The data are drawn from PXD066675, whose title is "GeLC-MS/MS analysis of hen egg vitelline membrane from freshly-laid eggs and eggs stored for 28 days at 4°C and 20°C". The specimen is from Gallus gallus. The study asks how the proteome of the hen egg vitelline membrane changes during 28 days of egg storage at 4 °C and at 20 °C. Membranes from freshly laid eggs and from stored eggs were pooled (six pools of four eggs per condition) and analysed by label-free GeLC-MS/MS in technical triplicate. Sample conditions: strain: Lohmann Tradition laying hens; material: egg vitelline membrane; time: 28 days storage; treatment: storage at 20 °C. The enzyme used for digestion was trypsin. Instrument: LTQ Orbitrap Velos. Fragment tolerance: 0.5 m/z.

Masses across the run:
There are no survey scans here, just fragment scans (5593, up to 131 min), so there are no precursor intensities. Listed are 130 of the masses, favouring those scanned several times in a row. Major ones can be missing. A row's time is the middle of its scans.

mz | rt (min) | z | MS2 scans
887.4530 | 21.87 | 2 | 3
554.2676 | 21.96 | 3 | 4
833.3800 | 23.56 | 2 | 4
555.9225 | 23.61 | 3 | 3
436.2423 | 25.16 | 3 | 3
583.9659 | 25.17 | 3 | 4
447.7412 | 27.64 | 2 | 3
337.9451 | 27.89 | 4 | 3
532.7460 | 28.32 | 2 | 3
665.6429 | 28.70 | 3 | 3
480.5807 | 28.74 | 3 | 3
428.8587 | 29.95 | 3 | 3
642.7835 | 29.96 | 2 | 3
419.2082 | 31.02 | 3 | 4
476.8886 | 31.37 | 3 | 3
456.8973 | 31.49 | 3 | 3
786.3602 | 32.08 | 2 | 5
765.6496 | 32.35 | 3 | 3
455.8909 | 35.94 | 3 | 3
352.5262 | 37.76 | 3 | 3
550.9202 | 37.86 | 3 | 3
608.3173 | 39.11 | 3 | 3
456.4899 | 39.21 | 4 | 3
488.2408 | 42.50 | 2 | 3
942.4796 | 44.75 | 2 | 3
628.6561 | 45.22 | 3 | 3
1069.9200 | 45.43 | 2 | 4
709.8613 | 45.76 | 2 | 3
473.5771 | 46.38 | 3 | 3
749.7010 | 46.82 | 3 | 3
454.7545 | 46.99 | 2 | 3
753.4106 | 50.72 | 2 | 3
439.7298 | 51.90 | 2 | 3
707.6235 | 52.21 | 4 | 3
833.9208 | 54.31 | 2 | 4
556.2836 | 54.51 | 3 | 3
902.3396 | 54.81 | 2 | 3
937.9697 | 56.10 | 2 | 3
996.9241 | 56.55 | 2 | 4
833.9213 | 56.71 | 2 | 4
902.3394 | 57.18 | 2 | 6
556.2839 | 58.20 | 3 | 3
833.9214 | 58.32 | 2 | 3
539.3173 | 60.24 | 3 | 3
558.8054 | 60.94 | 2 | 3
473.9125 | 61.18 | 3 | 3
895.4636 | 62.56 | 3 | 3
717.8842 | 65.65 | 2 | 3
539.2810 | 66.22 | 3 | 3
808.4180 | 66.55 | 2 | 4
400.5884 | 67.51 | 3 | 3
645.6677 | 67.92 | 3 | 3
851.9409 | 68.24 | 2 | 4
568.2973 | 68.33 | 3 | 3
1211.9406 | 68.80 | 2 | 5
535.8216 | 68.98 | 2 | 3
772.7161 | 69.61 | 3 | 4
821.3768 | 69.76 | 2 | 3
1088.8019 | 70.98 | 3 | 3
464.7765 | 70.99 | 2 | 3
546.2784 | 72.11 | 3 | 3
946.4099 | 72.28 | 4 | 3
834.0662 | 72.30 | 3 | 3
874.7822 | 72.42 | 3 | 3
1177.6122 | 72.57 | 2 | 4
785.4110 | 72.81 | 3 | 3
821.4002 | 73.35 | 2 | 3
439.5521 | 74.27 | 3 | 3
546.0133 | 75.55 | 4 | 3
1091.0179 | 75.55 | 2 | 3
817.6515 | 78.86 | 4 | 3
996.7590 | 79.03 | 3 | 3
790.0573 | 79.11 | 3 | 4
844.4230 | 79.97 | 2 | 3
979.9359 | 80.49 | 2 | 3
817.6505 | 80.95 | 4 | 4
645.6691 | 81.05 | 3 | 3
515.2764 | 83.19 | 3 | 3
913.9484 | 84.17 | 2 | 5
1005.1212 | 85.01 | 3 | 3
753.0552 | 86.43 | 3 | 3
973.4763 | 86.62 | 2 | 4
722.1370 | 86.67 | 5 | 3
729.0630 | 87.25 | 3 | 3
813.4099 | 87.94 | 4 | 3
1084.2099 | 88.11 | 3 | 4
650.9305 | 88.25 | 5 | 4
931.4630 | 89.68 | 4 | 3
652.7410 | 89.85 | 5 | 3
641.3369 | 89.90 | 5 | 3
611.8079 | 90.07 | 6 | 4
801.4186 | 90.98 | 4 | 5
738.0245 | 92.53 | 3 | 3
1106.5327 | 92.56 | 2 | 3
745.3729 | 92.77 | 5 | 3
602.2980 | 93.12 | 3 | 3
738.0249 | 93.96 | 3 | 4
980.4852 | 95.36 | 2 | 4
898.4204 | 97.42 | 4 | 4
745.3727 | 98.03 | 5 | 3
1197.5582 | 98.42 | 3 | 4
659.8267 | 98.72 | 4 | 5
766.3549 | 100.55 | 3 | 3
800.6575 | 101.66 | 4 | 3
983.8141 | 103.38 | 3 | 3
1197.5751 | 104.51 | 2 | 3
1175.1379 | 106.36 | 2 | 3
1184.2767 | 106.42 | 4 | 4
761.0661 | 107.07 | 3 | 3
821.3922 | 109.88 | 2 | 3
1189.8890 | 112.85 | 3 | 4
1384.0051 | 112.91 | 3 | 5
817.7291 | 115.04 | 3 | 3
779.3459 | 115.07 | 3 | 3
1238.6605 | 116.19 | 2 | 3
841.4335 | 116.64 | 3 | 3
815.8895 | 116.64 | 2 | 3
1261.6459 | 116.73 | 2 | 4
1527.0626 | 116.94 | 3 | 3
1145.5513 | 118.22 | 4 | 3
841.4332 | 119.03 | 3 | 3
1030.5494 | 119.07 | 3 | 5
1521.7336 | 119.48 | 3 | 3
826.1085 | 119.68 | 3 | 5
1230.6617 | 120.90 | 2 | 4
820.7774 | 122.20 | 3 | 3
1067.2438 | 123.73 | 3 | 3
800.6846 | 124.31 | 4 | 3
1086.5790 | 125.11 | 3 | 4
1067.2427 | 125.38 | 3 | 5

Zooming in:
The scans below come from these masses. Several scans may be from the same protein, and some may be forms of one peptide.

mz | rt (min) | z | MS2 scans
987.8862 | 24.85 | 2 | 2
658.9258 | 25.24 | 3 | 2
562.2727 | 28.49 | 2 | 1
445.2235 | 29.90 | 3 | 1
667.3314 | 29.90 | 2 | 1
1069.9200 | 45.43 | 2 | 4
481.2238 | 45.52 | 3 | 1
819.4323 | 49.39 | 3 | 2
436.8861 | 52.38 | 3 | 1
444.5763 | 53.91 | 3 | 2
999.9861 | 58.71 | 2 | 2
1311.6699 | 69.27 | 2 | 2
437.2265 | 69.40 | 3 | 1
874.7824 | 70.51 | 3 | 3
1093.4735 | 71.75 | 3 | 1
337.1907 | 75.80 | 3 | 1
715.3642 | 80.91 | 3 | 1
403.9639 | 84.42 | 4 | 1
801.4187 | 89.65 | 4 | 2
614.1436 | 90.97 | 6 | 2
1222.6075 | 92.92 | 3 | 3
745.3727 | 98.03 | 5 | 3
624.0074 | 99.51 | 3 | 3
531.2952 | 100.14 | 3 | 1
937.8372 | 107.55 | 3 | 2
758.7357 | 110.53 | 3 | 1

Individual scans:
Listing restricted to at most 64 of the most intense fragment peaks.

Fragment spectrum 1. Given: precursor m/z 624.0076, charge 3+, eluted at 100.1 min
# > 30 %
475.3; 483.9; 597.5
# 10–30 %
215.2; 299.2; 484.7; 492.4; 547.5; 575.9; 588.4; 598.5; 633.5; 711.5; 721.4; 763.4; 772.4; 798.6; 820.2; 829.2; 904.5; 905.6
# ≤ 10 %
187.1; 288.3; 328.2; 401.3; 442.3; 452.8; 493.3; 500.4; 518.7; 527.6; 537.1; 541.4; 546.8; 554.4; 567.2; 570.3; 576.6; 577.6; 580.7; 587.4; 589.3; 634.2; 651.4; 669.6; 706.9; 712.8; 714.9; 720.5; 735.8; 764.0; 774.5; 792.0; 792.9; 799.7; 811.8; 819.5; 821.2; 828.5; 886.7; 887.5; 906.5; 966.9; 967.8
Sequences that fit:
1) TLINYDPSPASNPVIIR [confident]
Peaks accounted for: b2 (215.2), y2 (288.3), y5(2+) (299.2), b3 (328.2), y3 (401.3), b4 (442.3), b8(2+) (452.8), y9-18(2+) or y9-17(2+) (475.3), y9(2+) (483.9), b9-18(2+) (492.4), y4 (500.4), y10(2+) (527.6), b10(2+) (537.1), y11(2+) (575.9), b5-18 (587.4), b5-17 (588.4), b5-17+i (589.3), y5 (597.5), y5+i (598.5), y12(2+) (633.5), y6 (711.5), y13(2+) (714.9), b6 (720.5), y14(2+) (772.4), b15(2+) (792.0), y7 (798.6), y7+i (799.7), y15(2+) (828.5), b8-17 (887.5), b8 (904.5)

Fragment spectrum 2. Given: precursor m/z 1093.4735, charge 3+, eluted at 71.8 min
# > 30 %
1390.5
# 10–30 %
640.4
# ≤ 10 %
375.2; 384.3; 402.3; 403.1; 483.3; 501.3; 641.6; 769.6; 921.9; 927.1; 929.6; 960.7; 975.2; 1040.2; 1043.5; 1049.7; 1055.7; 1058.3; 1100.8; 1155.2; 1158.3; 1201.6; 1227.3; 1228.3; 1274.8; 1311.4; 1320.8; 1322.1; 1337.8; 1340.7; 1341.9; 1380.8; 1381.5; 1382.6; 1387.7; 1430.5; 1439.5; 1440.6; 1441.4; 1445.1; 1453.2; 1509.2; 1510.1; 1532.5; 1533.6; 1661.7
Sequences that fit:
1) NTWVPVEGSRDVC(pam)NC(cam)C(cam)ETGNC(cam)EPPALSR [likely]
Peaks accounted for: b3 (402.3), b4-18 (483.3), b4 (501.3), y6 (640.4), y6+i (641.6), y7 (769.6), y24(3+) (927.1), y21(2+) (1227.3), b12 (1340.7), b12+i (1341.9), y24-18(2+) (1380.8), y25(2+) (1439.5), y26(2+) (1532.5)

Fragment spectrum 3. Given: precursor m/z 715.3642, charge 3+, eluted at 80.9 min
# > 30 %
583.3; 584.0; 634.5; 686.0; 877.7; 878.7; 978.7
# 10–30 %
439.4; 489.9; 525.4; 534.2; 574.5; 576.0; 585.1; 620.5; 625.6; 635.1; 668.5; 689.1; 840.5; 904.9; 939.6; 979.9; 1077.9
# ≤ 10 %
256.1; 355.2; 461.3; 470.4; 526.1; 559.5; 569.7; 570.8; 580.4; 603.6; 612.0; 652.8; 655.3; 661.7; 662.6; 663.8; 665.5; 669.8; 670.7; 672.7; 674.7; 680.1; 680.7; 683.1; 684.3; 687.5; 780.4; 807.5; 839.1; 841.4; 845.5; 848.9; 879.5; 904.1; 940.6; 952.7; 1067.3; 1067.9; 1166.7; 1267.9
Sequences that fit:
1) GLHEC(cam)GSVVQVTPDTLIYR [probable]
Peaks accounted for: y7(2+) (439.4), b9-18(2+) (461.3), b9(2+) (470.4), y8(2+) (489.9), b10-18(2+) (525.4), b11(2+) (584.0), y10(2+) (603.6), b12-18(2+) (625.6), b12(2+) (634.5), y5 (665.5), b13(2+) (683.1), y6 (780.4), b8 (840.5), b8+i (841.4), y15-18(2+) (845.5), y7 (877.7), y7+i (878.7), b17(2+) (904.1), b9 (939.6), b9+i (940.6), y8 (978.7), y8+i (979.9), b11 (1166.7), b12 (1267.9)

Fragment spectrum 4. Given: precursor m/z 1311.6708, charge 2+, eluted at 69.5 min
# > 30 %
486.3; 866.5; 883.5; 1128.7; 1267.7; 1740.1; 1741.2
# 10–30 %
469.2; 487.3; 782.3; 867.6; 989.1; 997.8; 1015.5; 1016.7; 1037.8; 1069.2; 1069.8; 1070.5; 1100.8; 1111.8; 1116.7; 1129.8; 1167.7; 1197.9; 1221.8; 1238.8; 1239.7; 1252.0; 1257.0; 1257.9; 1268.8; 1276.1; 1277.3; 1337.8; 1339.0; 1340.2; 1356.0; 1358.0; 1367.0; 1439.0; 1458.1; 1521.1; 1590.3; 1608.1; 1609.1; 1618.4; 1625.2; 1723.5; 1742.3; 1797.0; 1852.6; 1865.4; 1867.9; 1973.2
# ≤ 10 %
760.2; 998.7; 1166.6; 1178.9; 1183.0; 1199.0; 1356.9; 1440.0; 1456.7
Sequences that fit:
1) NLIYITC(cam)HLKVTPADQGPDPQNK [confident]
Peaks accounted for: y4 (486.3), y8-17 (866.5), y8-17+i (867.6), y8 (883.5), b8 (1015.5), b8+i (1016.7), a9 (1100.8), b9-17 (1111.8), b9 (1128.7), b9+i (1129.8), y11 (1166.6), b10-18 or b22(2+) (1238.8), b10 (1257.0), y12 (1267.7), y12+i (1268.8), b11-18 (1337.8), b11-18+i (1339.0), b11 (1356.0), b11+i (1356.9), y13 (1367.0), b12-18 (1439.0), b12-18+i (1440.0), y15 or b14-17 (1608.1), b15 (1740.1), b15+i (1741.2), b16 (1867.9)

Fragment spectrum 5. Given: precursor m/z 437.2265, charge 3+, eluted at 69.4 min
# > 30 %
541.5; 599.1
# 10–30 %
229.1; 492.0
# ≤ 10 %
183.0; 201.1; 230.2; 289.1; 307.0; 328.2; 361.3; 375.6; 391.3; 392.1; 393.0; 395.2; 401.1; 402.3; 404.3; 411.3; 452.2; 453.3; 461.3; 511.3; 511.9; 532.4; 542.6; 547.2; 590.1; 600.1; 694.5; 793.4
Sequences that fit:
1) IDVFRFAGDNR [confident]
Peaks accounted for: a2 (201.1), b2 (229.1), y2 (289.1), y9(3+) (361.3), y4 (461.3), y8(2+) (492.0), b9(2+) (511.3), y9(2+) (541.5), y10(2+) (599.1)

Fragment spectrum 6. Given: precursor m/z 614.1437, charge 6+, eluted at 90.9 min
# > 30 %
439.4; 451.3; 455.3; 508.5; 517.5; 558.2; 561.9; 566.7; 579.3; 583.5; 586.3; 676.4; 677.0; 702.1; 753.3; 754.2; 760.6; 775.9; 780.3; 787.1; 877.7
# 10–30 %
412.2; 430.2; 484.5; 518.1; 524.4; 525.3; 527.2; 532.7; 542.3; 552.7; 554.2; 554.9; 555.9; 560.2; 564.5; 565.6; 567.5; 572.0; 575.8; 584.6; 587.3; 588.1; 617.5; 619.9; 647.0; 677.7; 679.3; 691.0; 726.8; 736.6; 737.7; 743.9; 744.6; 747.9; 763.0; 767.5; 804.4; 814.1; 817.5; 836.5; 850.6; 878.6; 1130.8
Sequences that fit:
1) HSSLNAAHNTVTFAAGLHEC(pam)GSVVQVTPDTLIYR [unlikely]
Peaks accounted for: y7(2+) (439.4), y3 (451.3), b10(2+) (517.5), y4 (564.5), b11(2+) (566.7), b12(2+) (617.5), b13(2+) (691.0), y6 (780.3), y7 (877.7), y7+i (878.6)

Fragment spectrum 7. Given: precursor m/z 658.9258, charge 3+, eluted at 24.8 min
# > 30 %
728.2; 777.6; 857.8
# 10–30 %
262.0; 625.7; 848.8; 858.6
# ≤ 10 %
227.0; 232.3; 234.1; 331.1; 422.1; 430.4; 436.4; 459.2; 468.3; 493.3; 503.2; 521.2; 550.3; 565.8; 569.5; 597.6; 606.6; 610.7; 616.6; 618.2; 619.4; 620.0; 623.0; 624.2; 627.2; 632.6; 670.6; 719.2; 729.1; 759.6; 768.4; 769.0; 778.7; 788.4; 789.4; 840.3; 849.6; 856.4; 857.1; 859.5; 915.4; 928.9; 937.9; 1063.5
Sequences that fit:
1) TC(cam)C(cam)VDTTSDFHTC(cam)QDK [confident]
Peaks accounted for: b2 or y2 (262.0), b3 (422.1), y7(2+) (468.3), y10(2+) (620.0), y15(3+) (625.7), y11(2+) (670.6), y12(2+) (728.2), y13(2+) (777.6), y6 (788.4), y6+i (789.4), b14(2+) or y14(2+) (857.1)

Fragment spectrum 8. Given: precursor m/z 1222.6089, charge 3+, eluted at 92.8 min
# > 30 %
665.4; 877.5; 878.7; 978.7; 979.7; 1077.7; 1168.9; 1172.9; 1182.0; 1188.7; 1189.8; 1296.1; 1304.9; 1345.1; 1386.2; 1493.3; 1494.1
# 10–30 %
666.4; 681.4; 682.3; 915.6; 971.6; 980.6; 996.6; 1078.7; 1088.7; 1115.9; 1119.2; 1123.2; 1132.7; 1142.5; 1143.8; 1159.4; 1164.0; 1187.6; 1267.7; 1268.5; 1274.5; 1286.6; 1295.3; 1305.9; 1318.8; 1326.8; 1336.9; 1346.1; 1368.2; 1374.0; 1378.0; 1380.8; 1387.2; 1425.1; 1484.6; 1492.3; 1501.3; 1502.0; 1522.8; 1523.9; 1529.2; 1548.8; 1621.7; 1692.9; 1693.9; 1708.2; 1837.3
Against scan 3, this peptide measures about 1521.73 Da heavier. The peaks in common include that scan's y5, y7 and y8. Shifted by that mass, divided by the ion's charge: scan 3's b11(2+) to 1345.1 (b26(2+) here).
Sequences that fit:
1) HSSLNAAHNTVTFAAGLHEC(cam)GSVVQVTPDTLIYR [confident]
Peaks accounted for: y5 (665.4), y5+i (666.4), b7 (681.4), y7 (877.5), y7+i (878.7), b18(2+) or b9-17 (915.6), y8 (978.7), y8+i (979.7), y9 (1077.7), y9+i (1078.7), b21(2+) (1088.7), y31(3+) (1119.2), b22-18(2+) (1123.2), b11 (1132.7), y21(2+) (1143.8), b23(2+) (1182.0), y10-17 (1188.7), y10-17+i (1189.8), y23(2+) (1267.7), b25(2+) (1295.3), y11 (1304.9), y11+i (1305.9), b26(2+) (1345.1), y25(2+) (1368.2), b13 (1380.8), b27-18(2+) (1386.2), y26(2+) (1425.1), b29-18(2+) (1492.3), y27(2+) (1493.3), b29(2+) (1501.3), b15 (1522.8), b15+i (1523.9), y28(2+) (1529.2), y30(2+) (1621.7), b17 (1692.9), b17+i (1693.9)

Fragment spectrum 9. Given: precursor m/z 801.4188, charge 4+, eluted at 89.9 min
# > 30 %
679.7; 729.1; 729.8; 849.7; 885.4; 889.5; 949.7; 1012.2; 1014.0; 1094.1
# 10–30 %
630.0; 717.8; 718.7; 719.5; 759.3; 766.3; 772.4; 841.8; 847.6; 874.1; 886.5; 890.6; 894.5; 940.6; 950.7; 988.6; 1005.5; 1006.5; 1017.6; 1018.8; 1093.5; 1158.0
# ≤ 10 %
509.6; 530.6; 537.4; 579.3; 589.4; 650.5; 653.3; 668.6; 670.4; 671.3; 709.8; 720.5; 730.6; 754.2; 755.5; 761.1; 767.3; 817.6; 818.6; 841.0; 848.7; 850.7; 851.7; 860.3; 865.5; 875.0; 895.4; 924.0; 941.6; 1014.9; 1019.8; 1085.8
Sequences that fit:
1) AVAGSHPVAVQC(cam)QEAQLVVTVHRDLFGTGR [confident]
Peaks accounted for: y5 (537.4), y10(2+) (579.3), b12(2+) (589.4), y11(2+) (630.0), y6 (650.5), b13(2+) (653.3), y12(2+) (679.7), b14(2+) (717.8), y13(2+) (729.1), y19(3+) (729.8), y20(3+) or b9-18 (772.4), b16(2+) (817.6), y15(2+) (849.7), b17(2+) (874.1), y16(2+) (885.4), b10 (889.5), b10+i (890.6), y24(3+) (894.5), y17(2+) (949.7), y18(2+) (1014.0), b11 (1017.6), b11+i (1018.8), y19(2+) (1093.5)

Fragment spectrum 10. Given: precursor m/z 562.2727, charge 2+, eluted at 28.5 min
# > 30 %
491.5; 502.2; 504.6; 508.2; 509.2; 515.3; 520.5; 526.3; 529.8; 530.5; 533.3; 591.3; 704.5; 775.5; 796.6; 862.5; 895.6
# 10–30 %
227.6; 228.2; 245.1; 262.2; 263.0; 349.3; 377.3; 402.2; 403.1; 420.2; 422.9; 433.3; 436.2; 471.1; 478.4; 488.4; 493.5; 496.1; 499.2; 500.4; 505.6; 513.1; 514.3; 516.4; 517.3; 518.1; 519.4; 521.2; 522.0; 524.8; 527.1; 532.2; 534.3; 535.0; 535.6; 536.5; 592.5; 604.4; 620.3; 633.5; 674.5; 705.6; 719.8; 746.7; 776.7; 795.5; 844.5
Sequences that fit:
1) FNSALSAEER [confident]
Peaks accounted for: b2 (262.2), b3 (349.3), b4 (420.2), y3 (433.3), b5 (533.3), b5+i (534.3), y5 (591.3), y5+i (592.5), b6 (620.3), y6 (704.5), y6+i (705.6), y7 (775.5), y7+i (776.7), y8-18 (844.5), y8 (862.5)

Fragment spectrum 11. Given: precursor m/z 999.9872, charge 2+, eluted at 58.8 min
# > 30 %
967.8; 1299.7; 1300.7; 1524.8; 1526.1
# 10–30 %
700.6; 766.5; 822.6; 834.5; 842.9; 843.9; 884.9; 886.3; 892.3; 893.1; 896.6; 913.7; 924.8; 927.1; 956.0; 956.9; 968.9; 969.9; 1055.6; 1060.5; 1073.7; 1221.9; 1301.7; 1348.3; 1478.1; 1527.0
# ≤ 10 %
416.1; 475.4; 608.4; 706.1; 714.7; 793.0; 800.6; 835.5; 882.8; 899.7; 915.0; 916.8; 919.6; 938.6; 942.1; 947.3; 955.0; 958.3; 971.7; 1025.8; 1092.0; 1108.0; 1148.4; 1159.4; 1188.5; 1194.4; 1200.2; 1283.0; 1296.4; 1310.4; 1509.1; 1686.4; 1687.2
Sequences that fit:
1) SKVC(cam)PKPFAAFGTC(cam)SWR [confident]
Peaks accounted for: b4 (475.4), y4 (608.4), b6 (700.6), y12(2+) (714.7), y6 (766.5), y7 (913.7), y16(2+) (956.9), y9 (1055.6), y11 (1299.7), y11+i (1300.7), y13 (1524.8)

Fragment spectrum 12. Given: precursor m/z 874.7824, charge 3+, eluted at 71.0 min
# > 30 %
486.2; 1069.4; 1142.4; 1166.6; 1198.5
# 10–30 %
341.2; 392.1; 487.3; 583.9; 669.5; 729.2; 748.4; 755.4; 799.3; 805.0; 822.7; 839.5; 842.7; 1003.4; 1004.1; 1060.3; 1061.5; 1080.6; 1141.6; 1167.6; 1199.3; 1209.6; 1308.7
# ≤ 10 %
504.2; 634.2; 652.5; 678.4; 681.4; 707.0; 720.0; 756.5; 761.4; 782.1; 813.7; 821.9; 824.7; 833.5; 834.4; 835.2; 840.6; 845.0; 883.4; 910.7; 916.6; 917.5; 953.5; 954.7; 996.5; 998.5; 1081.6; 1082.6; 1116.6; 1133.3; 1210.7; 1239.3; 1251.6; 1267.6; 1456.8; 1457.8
The same neutral mass as scan 4, in a different charge state, but 2 min later. Shared peaks include that scan's y4, y8, y11 and y12.
Sequences that fit:
1) NLIYITC(cam)HLKVTPADQGPDPQNK [confident]
Peaks accounted for: b3 (341.2), y4 (486.2), b4 (504.2), y11(2+) (583.9), y12(2+) (634.2), b11-18(2+) or y18(3+) (669.5), b11(2+) (678.4), b12-18(2+) (720.0), b12(2+) (729.2), y14(2+) (748.4), y7 (755.4), y7+i (756.5), y20(3+) (761.4), y21(3+) (799.3), y8 (883.4), y18(2+) (1003.4), y19(2+) or b19-18(2+) (1060.3), y10 (1069.4), y20(2+) (1141.6), y11 (1166.6), y11+i (1167.6), y21(2+) (1198.5), y12 (1267.6), b12 (1456.8), b12+i (1457.8)

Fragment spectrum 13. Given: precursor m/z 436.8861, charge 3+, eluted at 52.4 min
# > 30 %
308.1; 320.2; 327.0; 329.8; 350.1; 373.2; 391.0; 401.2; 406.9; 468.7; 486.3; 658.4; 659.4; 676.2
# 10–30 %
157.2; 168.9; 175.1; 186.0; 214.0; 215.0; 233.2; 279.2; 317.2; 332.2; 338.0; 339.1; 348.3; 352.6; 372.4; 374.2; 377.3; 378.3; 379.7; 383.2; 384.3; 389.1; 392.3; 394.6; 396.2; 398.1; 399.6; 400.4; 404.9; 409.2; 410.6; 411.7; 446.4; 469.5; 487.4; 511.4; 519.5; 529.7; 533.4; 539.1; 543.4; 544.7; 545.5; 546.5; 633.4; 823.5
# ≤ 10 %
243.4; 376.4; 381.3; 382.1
Sequences that fit:
1) VDDTSSAFITPR [confident]
Peaks accounted for: y1 (175.1), b7-18(2+) (329.8), y6(2+) (352.6), y3 (373.2), y3+i (374.2), y7(2+) (396.2), b9(2+) (468.7), y4 (486.3), y4+i (487.4), b10(2+) (519.5), y5 (633.4), b7 (676.2)

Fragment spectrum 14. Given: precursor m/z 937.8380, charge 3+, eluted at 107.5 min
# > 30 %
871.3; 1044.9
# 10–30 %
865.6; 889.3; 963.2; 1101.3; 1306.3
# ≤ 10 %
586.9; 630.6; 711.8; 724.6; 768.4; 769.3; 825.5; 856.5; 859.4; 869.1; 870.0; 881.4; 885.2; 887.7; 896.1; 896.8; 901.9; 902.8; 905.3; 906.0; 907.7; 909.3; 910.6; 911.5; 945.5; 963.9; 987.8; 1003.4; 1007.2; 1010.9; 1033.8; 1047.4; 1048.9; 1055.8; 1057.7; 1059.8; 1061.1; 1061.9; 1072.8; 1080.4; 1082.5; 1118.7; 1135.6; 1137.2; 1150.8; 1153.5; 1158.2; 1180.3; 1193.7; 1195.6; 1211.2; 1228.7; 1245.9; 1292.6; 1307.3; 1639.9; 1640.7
Sequences that fit:
1) VTPEALIYSTSLNYSPVHAGNPVIIR [probable]
Peaks accounted for: b7 (724.6), y14(2+) (769.3), y15(2+) (825.5), y24-18(3+) or y24-17(3+) (865.6), y16(2+) or b16(2+) (869.1), y24(3+) (871.3), b8 (887.7), y18(2+) (963.2), y19(2+) (1044.9), y20(2+) (1101.3), y24(2+) (1306.3), b15 (1639.9), b15+i (1640.7)

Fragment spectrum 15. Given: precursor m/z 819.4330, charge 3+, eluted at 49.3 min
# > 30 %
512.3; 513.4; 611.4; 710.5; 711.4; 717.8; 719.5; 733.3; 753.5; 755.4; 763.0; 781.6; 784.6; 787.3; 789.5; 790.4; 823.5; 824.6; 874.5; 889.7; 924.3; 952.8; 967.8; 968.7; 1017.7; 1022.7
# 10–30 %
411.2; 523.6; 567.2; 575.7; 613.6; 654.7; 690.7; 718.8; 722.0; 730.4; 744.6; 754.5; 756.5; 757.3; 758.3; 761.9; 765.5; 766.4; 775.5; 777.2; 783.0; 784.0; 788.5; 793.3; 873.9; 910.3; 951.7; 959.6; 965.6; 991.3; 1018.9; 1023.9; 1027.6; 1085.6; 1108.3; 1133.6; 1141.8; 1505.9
Relative to scan 9, the neutral mass is about 746.37 Da lighter. The peaks in common include that scan's b10, b11, b14(2+) and b17(2+).
Sequences that fit:
1) AVAGSHPVAVQC(cam)QEAQLVVTVHR [confident]
Peaks accounted for: y3 (411.2), y4 (512.3), y13(3+) (523.6), y5 (611.4), y6 (710.5), y6+i (711.4), b14(2+) (717.8), b8 (719.5), b15-18(2+) (744.6), b15(2+) (753.5), y21(3+) (763.0), y13-18(2+) (775.5), y13(2+) (784.6), y7 (823.5), b17(2+) (873.9), b10 (889.7), y8 (951.7), y17(2+) (967.8), b11 (1017.7), b11+i (1018.9), y9 (1022.7), y9+i (1023.9), y20(2+) (1108.3), b22(2+) (1141.8), b15 (1505.9)

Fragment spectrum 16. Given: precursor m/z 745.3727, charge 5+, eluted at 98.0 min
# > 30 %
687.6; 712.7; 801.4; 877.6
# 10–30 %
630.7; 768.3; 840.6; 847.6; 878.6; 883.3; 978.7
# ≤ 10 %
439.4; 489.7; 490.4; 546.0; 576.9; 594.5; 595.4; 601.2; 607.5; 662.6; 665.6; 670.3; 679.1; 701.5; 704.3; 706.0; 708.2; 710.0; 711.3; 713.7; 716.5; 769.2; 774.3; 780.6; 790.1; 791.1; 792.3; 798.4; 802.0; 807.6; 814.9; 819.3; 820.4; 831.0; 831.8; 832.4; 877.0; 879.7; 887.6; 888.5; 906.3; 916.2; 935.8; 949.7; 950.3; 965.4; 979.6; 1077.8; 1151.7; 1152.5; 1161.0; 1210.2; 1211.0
Sequences that fit:
1) (cam)-HSSLNAAHNTVTFAAGLHEC(cam)GSVVQVTPDTLIYR [unlikely]
2) HSSLNAAH(cam)NTVTFAAGLHEC(cam)GSVVQVTPDTLIYR [unlikely]
3) H(cam)SSLNAAHNTVTFAAGLHEC(cam)GSVVQVTPDTLIYR [unlikely]
Positional isomers that this scan does not fully resolve.
Peaks accounted for (top candidate): b22-18(3+) or b22-17(3+) (768.3), y7 (877.6), y7+i (878.6), b26(3+) (916.2), y8 or y17-18(2+) (978.7), b23(2+) (1210.2)

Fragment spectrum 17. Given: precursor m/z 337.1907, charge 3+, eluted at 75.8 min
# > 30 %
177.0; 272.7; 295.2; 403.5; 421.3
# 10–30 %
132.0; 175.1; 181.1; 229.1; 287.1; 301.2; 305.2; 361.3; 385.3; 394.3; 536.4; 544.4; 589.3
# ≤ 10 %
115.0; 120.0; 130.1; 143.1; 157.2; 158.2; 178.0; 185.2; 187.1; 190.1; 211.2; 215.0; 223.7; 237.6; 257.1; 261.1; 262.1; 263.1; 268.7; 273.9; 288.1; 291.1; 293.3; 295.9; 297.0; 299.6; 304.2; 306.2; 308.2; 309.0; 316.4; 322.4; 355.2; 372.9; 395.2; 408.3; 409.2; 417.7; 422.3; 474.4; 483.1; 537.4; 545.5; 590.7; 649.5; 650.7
Sequences that fit:
1) (cam)-FRIDVFR [probable]
Peaks accounted for: imm(F) (120.0), y1-18 (157.2), y1-17 (158.2), y1 (175.1), a1 (177.0), b2(2+) (181.1), y3(2+) (211.2), y4(2+) (268.7), b4(2+) (295.2), b2 (361.3), y6-18(2+) (394.3), y6(2+) (403.5), y3 (421.3), y3+i (422.3), b3 (474.4), y4 (536.4), y4+i (537.4), b4 (589.3)

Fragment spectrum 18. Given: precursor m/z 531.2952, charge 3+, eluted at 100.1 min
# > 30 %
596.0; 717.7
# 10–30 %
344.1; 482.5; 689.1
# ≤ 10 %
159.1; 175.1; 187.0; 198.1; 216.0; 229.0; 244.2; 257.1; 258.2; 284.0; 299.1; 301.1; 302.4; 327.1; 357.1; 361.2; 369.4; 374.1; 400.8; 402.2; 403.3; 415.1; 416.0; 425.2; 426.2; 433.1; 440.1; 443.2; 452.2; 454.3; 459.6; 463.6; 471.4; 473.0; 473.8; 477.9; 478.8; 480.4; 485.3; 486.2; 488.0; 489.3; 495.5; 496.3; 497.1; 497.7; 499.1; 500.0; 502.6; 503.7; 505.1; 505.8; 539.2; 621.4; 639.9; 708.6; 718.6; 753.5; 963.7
Sequences that fit:
1) SAGWNIPIGTLLH(cam)R [unlikely]
2) SAGWNIPIGTLIH(cam)R [unlikely]
I/L variants: identical fragment masses.
Peaks accounted for (top candidate): y1 (175.1), b3-18 (198.1), b3 (216.0), b4 (402.2), y8(2+) or y3 (482.5), y13(3+) (502.6), y10(2+) (596.0), y11(2+) (689.1), y12(2+) (717.7), y6 (753.5), y8 (963.7)

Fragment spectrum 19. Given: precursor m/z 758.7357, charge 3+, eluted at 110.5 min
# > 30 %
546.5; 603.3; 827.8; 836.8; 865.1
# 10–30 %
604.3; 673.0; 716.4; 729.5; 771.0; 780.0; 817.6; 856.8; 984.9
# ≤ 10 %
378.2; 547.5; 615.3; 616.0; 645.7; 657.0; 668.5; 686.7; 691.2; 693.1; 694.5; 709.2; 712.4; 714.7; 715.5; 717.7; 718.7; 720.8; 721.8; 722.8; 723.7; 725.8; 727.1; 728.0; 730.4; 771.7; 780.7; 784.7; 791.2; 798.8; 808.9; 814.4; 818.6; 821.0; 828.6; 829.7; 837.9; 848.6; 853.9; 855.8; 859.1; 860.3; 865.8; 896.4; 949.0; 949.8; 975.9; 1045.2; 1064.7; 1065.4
Sequences that fit:
1) DLFGTGRLINAADLTLGPAAC(cam)K [confident]
Peaks accounted for: y3 (378.2), y5 (546.5), y5+i (547.5), y6 (603.3), y6+i (604.3), b13(2+) (673.0), y7 (716.4), b14(2+) or b7-18 (729.5), b15-18(2+) (771.0), b15(2+) (780.0), y8 (817.6), y8+i (818.6), b16-18(2+) (827.8), b16(2+) (836.8), b17(2+) (865.1), b20(2+) (984.9), b21(2+) (1064.7)

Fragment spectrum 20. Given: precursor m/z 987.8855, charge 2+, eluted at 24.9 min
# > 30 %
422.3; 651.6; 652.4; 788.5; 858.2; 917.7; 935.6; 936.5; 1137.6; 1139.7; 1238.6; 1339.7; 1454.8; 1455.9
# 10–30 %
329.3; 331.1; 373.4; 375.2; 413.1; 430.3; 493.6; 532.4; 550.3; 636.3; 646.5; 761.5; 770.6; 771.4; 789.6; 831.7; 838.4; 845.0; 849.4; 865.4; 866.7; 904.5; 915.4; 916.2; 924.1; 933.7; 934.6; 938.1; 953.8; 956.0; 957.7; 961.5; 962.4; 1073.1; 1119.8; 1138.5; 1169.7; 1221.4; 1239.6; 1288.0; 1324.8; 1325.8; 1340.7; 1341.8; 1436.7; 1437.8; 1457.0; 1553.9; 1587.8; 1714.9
Sequences that fit:
1) TC(cam)C(cam)VDTTSDFHTC(cam)QDK [confident]
Peaks accounted for: y3-17 (373.4), b3 (422.3), y4-18 (532.4), y4 (550.3), b5 (636.3), y5 (651.6), y5+i (652.4), y6 (788.5), y6+i (789.6), b7 (838.4), y7 (935.6), y7+i (936.5), y9 (1137.6), y9+i (1138.5), y10 (1238.6), y10+i (1239.6), b11 (1324.8), b11+i (1325.8), y11 (1339.7), y11+i (1340.7), y12-18 (1436.7), y12 (1454.8), y12+i (1455.9), y13 (1553.9)

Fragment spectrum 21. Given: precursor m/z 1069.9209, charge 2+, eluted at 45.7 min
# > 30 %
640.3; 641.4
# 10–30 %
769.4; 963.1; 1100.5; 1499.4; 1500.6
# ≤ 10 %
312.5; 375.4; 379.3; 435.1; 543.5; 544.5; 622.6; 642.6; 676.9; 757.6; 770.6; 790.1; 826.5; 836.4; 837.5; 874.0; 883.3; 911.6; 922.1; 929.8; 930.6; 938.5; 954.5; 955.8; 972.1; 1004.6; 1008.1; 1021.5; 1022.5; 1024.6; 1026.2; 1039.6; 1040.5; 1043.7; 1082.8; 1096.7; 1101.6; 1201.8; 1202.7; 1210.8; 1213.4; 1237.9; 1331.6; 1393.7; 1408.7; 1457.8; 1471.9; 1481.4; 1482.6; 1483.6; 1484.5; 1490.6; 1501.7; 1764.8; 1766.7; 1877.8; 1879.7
Sequences that fit:
1) DVC(cam)NC(cam)C(cam)ETGNC(cam)EPPALSR [confident]
Peaks accounted for: y5 (543.5), y6-18 (622.6), y6 (640.3), y6+i (641.4), y7 (769.4), y7+i (770.6), y15(2+) (883.3), y8-18 (911.6), b7 (938.5), y16(2+) (963.1), b8-18 (1021.5), b8 (1039.6), b8+i (1040.5), y9 (1043.7), y10 (1100.5), y10+i (1101.6), y11 (1201.8), y11+i (1202.7), b12-18 (1481.4), b12-17 (1482.6), y13 (1490.6), b12 (1499.4), b16 (1877.8)

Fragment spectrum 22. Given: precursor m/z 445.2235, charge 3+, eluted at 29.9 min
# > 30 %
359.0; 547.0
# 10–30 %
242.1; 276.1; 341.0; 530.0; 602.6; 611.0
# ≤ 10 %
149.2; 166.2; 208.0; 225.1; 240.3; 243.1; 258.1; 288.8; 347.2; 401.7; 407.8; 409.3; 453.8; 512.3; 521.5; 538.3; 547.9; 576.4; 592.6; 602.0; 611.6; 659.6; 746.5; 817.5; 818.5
Sequences that fit:
1) IQWC(cam)AVGKDEK [confident]
Peaks accounted for: b2-17 (225.1), b2 (242.1), y2-18 (258.1), y2 (276.1), y9-18(3+) (359.0), y10(3+) (407.8), b9(2+) (530.0), y9(2+) (547.0), y5 (576.4), y10-18(2+) (602.0), y10-17(2+) (602.6), y10(2+) (611.0), y7 (746.5)

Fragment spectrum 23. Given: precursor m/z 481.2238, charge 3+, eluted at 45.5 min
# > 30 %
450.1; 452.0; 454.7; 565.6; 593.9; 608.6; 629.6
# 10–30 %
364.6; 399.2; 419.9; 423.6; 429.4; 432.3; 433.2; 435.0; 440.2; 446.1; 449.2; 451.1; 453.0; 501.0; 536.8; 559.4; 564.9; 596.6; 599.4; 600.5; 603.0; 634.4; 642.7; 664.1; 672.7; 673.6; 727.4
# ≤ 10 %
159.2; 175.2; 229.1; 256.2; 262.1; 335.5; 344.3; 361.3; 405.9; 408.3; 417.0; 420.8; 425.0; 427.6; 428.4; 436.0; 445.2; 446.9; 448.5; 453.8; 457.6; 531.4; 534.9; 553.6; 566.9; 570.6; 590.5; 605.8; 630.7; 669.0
Sequences that fit:
1) PSAWSWGAEAHSR [confident]
Peaks accounted for: imm(W) (159.2), y1 (175.2), b3 (256.2), y2 (262.1), y3 (399.2), y8(2+) (457.6), y9(2+) (501.0), y10(2+) (593.9), y5 (599.4), y11(2+) (629.6), b12(2+) (634.4), y7 (727.4)

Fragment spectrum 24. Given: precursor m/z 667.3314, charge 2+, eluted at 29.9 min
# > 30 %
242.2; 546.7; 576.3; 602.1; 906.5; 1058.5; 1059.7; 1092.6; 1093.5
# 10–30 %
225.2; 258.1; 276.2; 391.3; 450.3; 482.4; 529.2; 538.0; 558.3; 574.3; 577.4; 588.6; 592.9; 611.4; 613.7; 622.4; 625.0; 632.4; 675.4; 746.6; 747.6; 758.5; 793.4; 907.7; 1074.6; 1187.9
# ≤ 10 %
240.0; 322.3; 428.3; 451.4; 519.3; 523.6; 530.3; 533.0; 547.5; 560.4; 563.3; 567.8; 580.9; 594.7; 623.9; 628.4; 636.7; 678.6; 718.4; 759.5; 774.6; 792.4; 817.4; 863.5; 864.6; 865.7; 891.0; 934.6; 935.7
Same neutral mass as scan 22, in a different charge state and at about the same time. Shared peaks include that scan's b2, y2, y5, y7 and y9(2+).
Sequences that fit:
1) IQWC(cam)AVGKDEK [confident]
Peaks accounted for: b2-17 (225.2), b2 (242.2), y2 (276.2), y3 (391.3), b3 (428.3), y4 (519.3), y9(2+) (546.7), a4 (560.4), y5 (576.3), y5+i (577.4), y6 (675.4), y7 (746.6), y7+i (747.6), b6 (758.5), b6+i (759.5), y8 (906.5), y8+i (907.7), b9 (1058.5), y9-18 (1074.6), y9 (1092.6), y9+i (1093.5)

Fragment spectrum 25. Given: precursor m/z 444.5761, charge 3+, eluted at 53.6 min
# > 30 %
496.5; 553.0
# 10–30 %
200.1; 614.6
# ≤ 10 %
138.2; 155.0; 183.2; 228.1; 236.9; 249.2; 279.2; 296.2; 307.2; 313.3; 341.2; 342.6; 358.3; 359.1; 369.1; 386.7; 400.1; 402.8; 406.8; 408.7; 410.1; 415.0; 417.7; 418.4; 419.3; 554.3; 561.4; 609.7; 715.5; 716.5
Relative to scan 12, the neutral mass is about 1290.62 Da lighter. The peaks in common include scan 12's b3. Shifted by that mass, divided by the ion's charge: scan 12's y18(2+) to 358.3 (y5(2+) here), y20(2+) to 496.5 (y7(2+) here), y21(2+) to 553.0 (y8(2+) here).
Sequences that fit:
1) NLIYITC(cam)H(cam)LK [likely]
Peaks accounted for: a2 (200.1), b2 (228.1), b3 (341.2), y5(2+) (358.3), y6(2+) (415.0), y7(2+) (496.5), y8(2+) (553.0), y9(2+) (609.7), y4 (614.6), y5 (715.5), y5+i (716.5)

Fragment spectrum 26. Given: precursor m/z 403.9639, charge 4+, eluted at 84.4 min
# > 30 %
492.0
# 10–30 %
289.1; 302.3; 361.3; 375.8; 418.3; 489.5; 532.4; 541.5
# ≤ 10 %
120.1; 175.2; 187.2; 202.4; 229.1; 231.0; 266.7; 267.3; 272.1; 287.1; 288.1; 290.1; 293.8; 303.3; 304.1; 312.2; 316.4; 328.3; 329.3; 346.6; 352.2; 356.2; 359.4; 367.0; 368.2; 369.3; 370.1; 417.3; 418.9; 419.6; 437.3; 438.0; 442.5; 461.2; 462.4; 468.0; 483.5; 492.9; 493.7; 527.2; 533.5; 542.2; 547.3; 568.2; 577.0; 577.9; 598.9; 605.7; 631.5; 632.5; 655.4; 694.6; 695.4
Relative to scan 5, the neutral mass is about 303.17 Da heavier. Recurring here: scan 5's y2, y4, y8(2+) and y10(2+).
Sequences that fit:
1) FRIDVFRFAGDNR [confident]
Peaks accounted for: b4(2+) or y5(2+) (266.7), y2 (289.1), b2 (304.1), b5(2+) (316.4), y9(3+) or b8(3+) (361.3), y7(2+) (418.3), y4 (461.2), y4+i (462.4), b7(2+) (468.0), y12(3+) (489.5), y8(2+) (492.0), y5 or b4 (532.4), y9(2+) or b8(2+) (541.5), b9(2+) (577.0), y10(2+) (598.9), b10(2+) (605.7), b5 (631.5), b5+i (632.5)

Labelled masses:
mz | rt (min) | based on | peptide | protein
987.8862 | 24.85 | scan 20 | TC(cam)C(cam)VDTTSDFHTC(cam)QDK | GAL11
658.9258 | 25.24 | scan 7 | TC(cam)C(cam)VDTTSDFHTC(cam)QDK | GAL11
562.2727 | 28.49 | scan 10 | FNSALSAEER | ZP3
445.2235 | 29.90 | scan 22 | IQWC(cam)AVGKDEK | Ovotransferrin (P02789)
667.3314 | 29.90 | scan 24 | IQWC(cam)AVGKDEK | Ovotransferrin (P02789)
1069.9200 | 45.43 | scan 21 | DVC(cam)NC(cam)C(cam)ETGNC(cam)EPPALSR | ZP3
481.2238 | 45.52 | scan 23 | PSAWSWGAEAHSR | ZP3
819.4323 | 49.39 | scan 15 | AVAGSHPVAVQC(cam)QEAQLVVTVHR | ZP3
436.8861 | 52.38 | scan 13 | VDDTSSAFITPR | ZP3
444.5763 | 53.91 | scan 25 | NLIYITC(cam)H(cam)LK (uncertain) | ZP3, if the peptide is right
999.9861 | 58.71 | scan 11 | SKVC(cam)PKPFAAFGTC(cam)SWR | GAL11
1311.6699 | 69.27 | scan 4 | NLIYITC(cam)HLKVTPADQGPDPQNK | ZP3
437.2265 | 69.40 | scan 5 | IDVFRFAGDNR | ZP3
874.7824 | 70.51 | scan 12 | NLIYITC(cam)HLKVTPADQGPDPQNK | ZP3
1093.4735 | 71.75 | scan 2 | NTWVPVEGSRDVC(pam)NC(cam)C(cam)ETGNC(cam)EPPALSR (uncertain) | ZP3, if the peptide is right
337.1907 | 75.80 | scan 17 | (cam)-FRIDVFR | ZP3
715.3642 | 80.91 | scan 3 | GLHEC(cam)GSVVQVTPDTLIYR | ZP3
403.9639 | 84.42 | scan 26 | FRIDVFRFAGDNR | ZP3
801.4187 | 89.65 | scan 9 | AVAGSHPVAVQC(cam)QEAQLVVTVHRDLFGTGR | ZP3
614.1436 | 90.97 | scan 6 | HSSLNAAHNTVTFAAGLHEC(pam)GSVVQVTPDTLIYR (only a guess) | ZP3, if the peptide is right
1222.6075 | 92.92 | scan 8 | HSSLNAAHNTVTFAAGLHEC(cam)GSVVQVTPDTLIYR | ZP3
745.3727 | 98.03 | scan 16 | (cam)-HSSLNAAHNTVTFAAGLHEC(cam)GSVVQVTPDTLIYR (only a guess) | ZP3, if the peptide is right
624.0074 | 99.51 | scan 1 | TLINYDPSPASNPVIIR | ZP3
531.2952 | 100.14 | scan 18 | SAGWNIPIGTLLH(cam)R (only a guess) | Ovotransferrin (P02789), if the peptide is right
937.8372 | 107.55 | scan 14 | VTPEALIYSTSLNYSPVHAGNPVIIR | a variant or close relative of ZP3
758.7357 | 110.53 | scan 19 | DLFGTGRLINAADLTLGPAAC(cam)K | ZP3

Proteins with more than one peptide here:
- Scans 1, 3, 4, 5, 8, 9, 10, 12, 13, 14, 15, 17, 19, 21, 23 and 26: 15 peptides of Zona pellucida sperm-binding protein 3 (ZP3, P79762) or of its close relatives. Scans 2, 6, 16 and 25 may belong here too.
- Scans 7, 11 and 20: 2 peptides of Gallinacin-11 (GAL11, Q6IV20). These scans cover residues 40-56 and 59-74 of its 104 residues.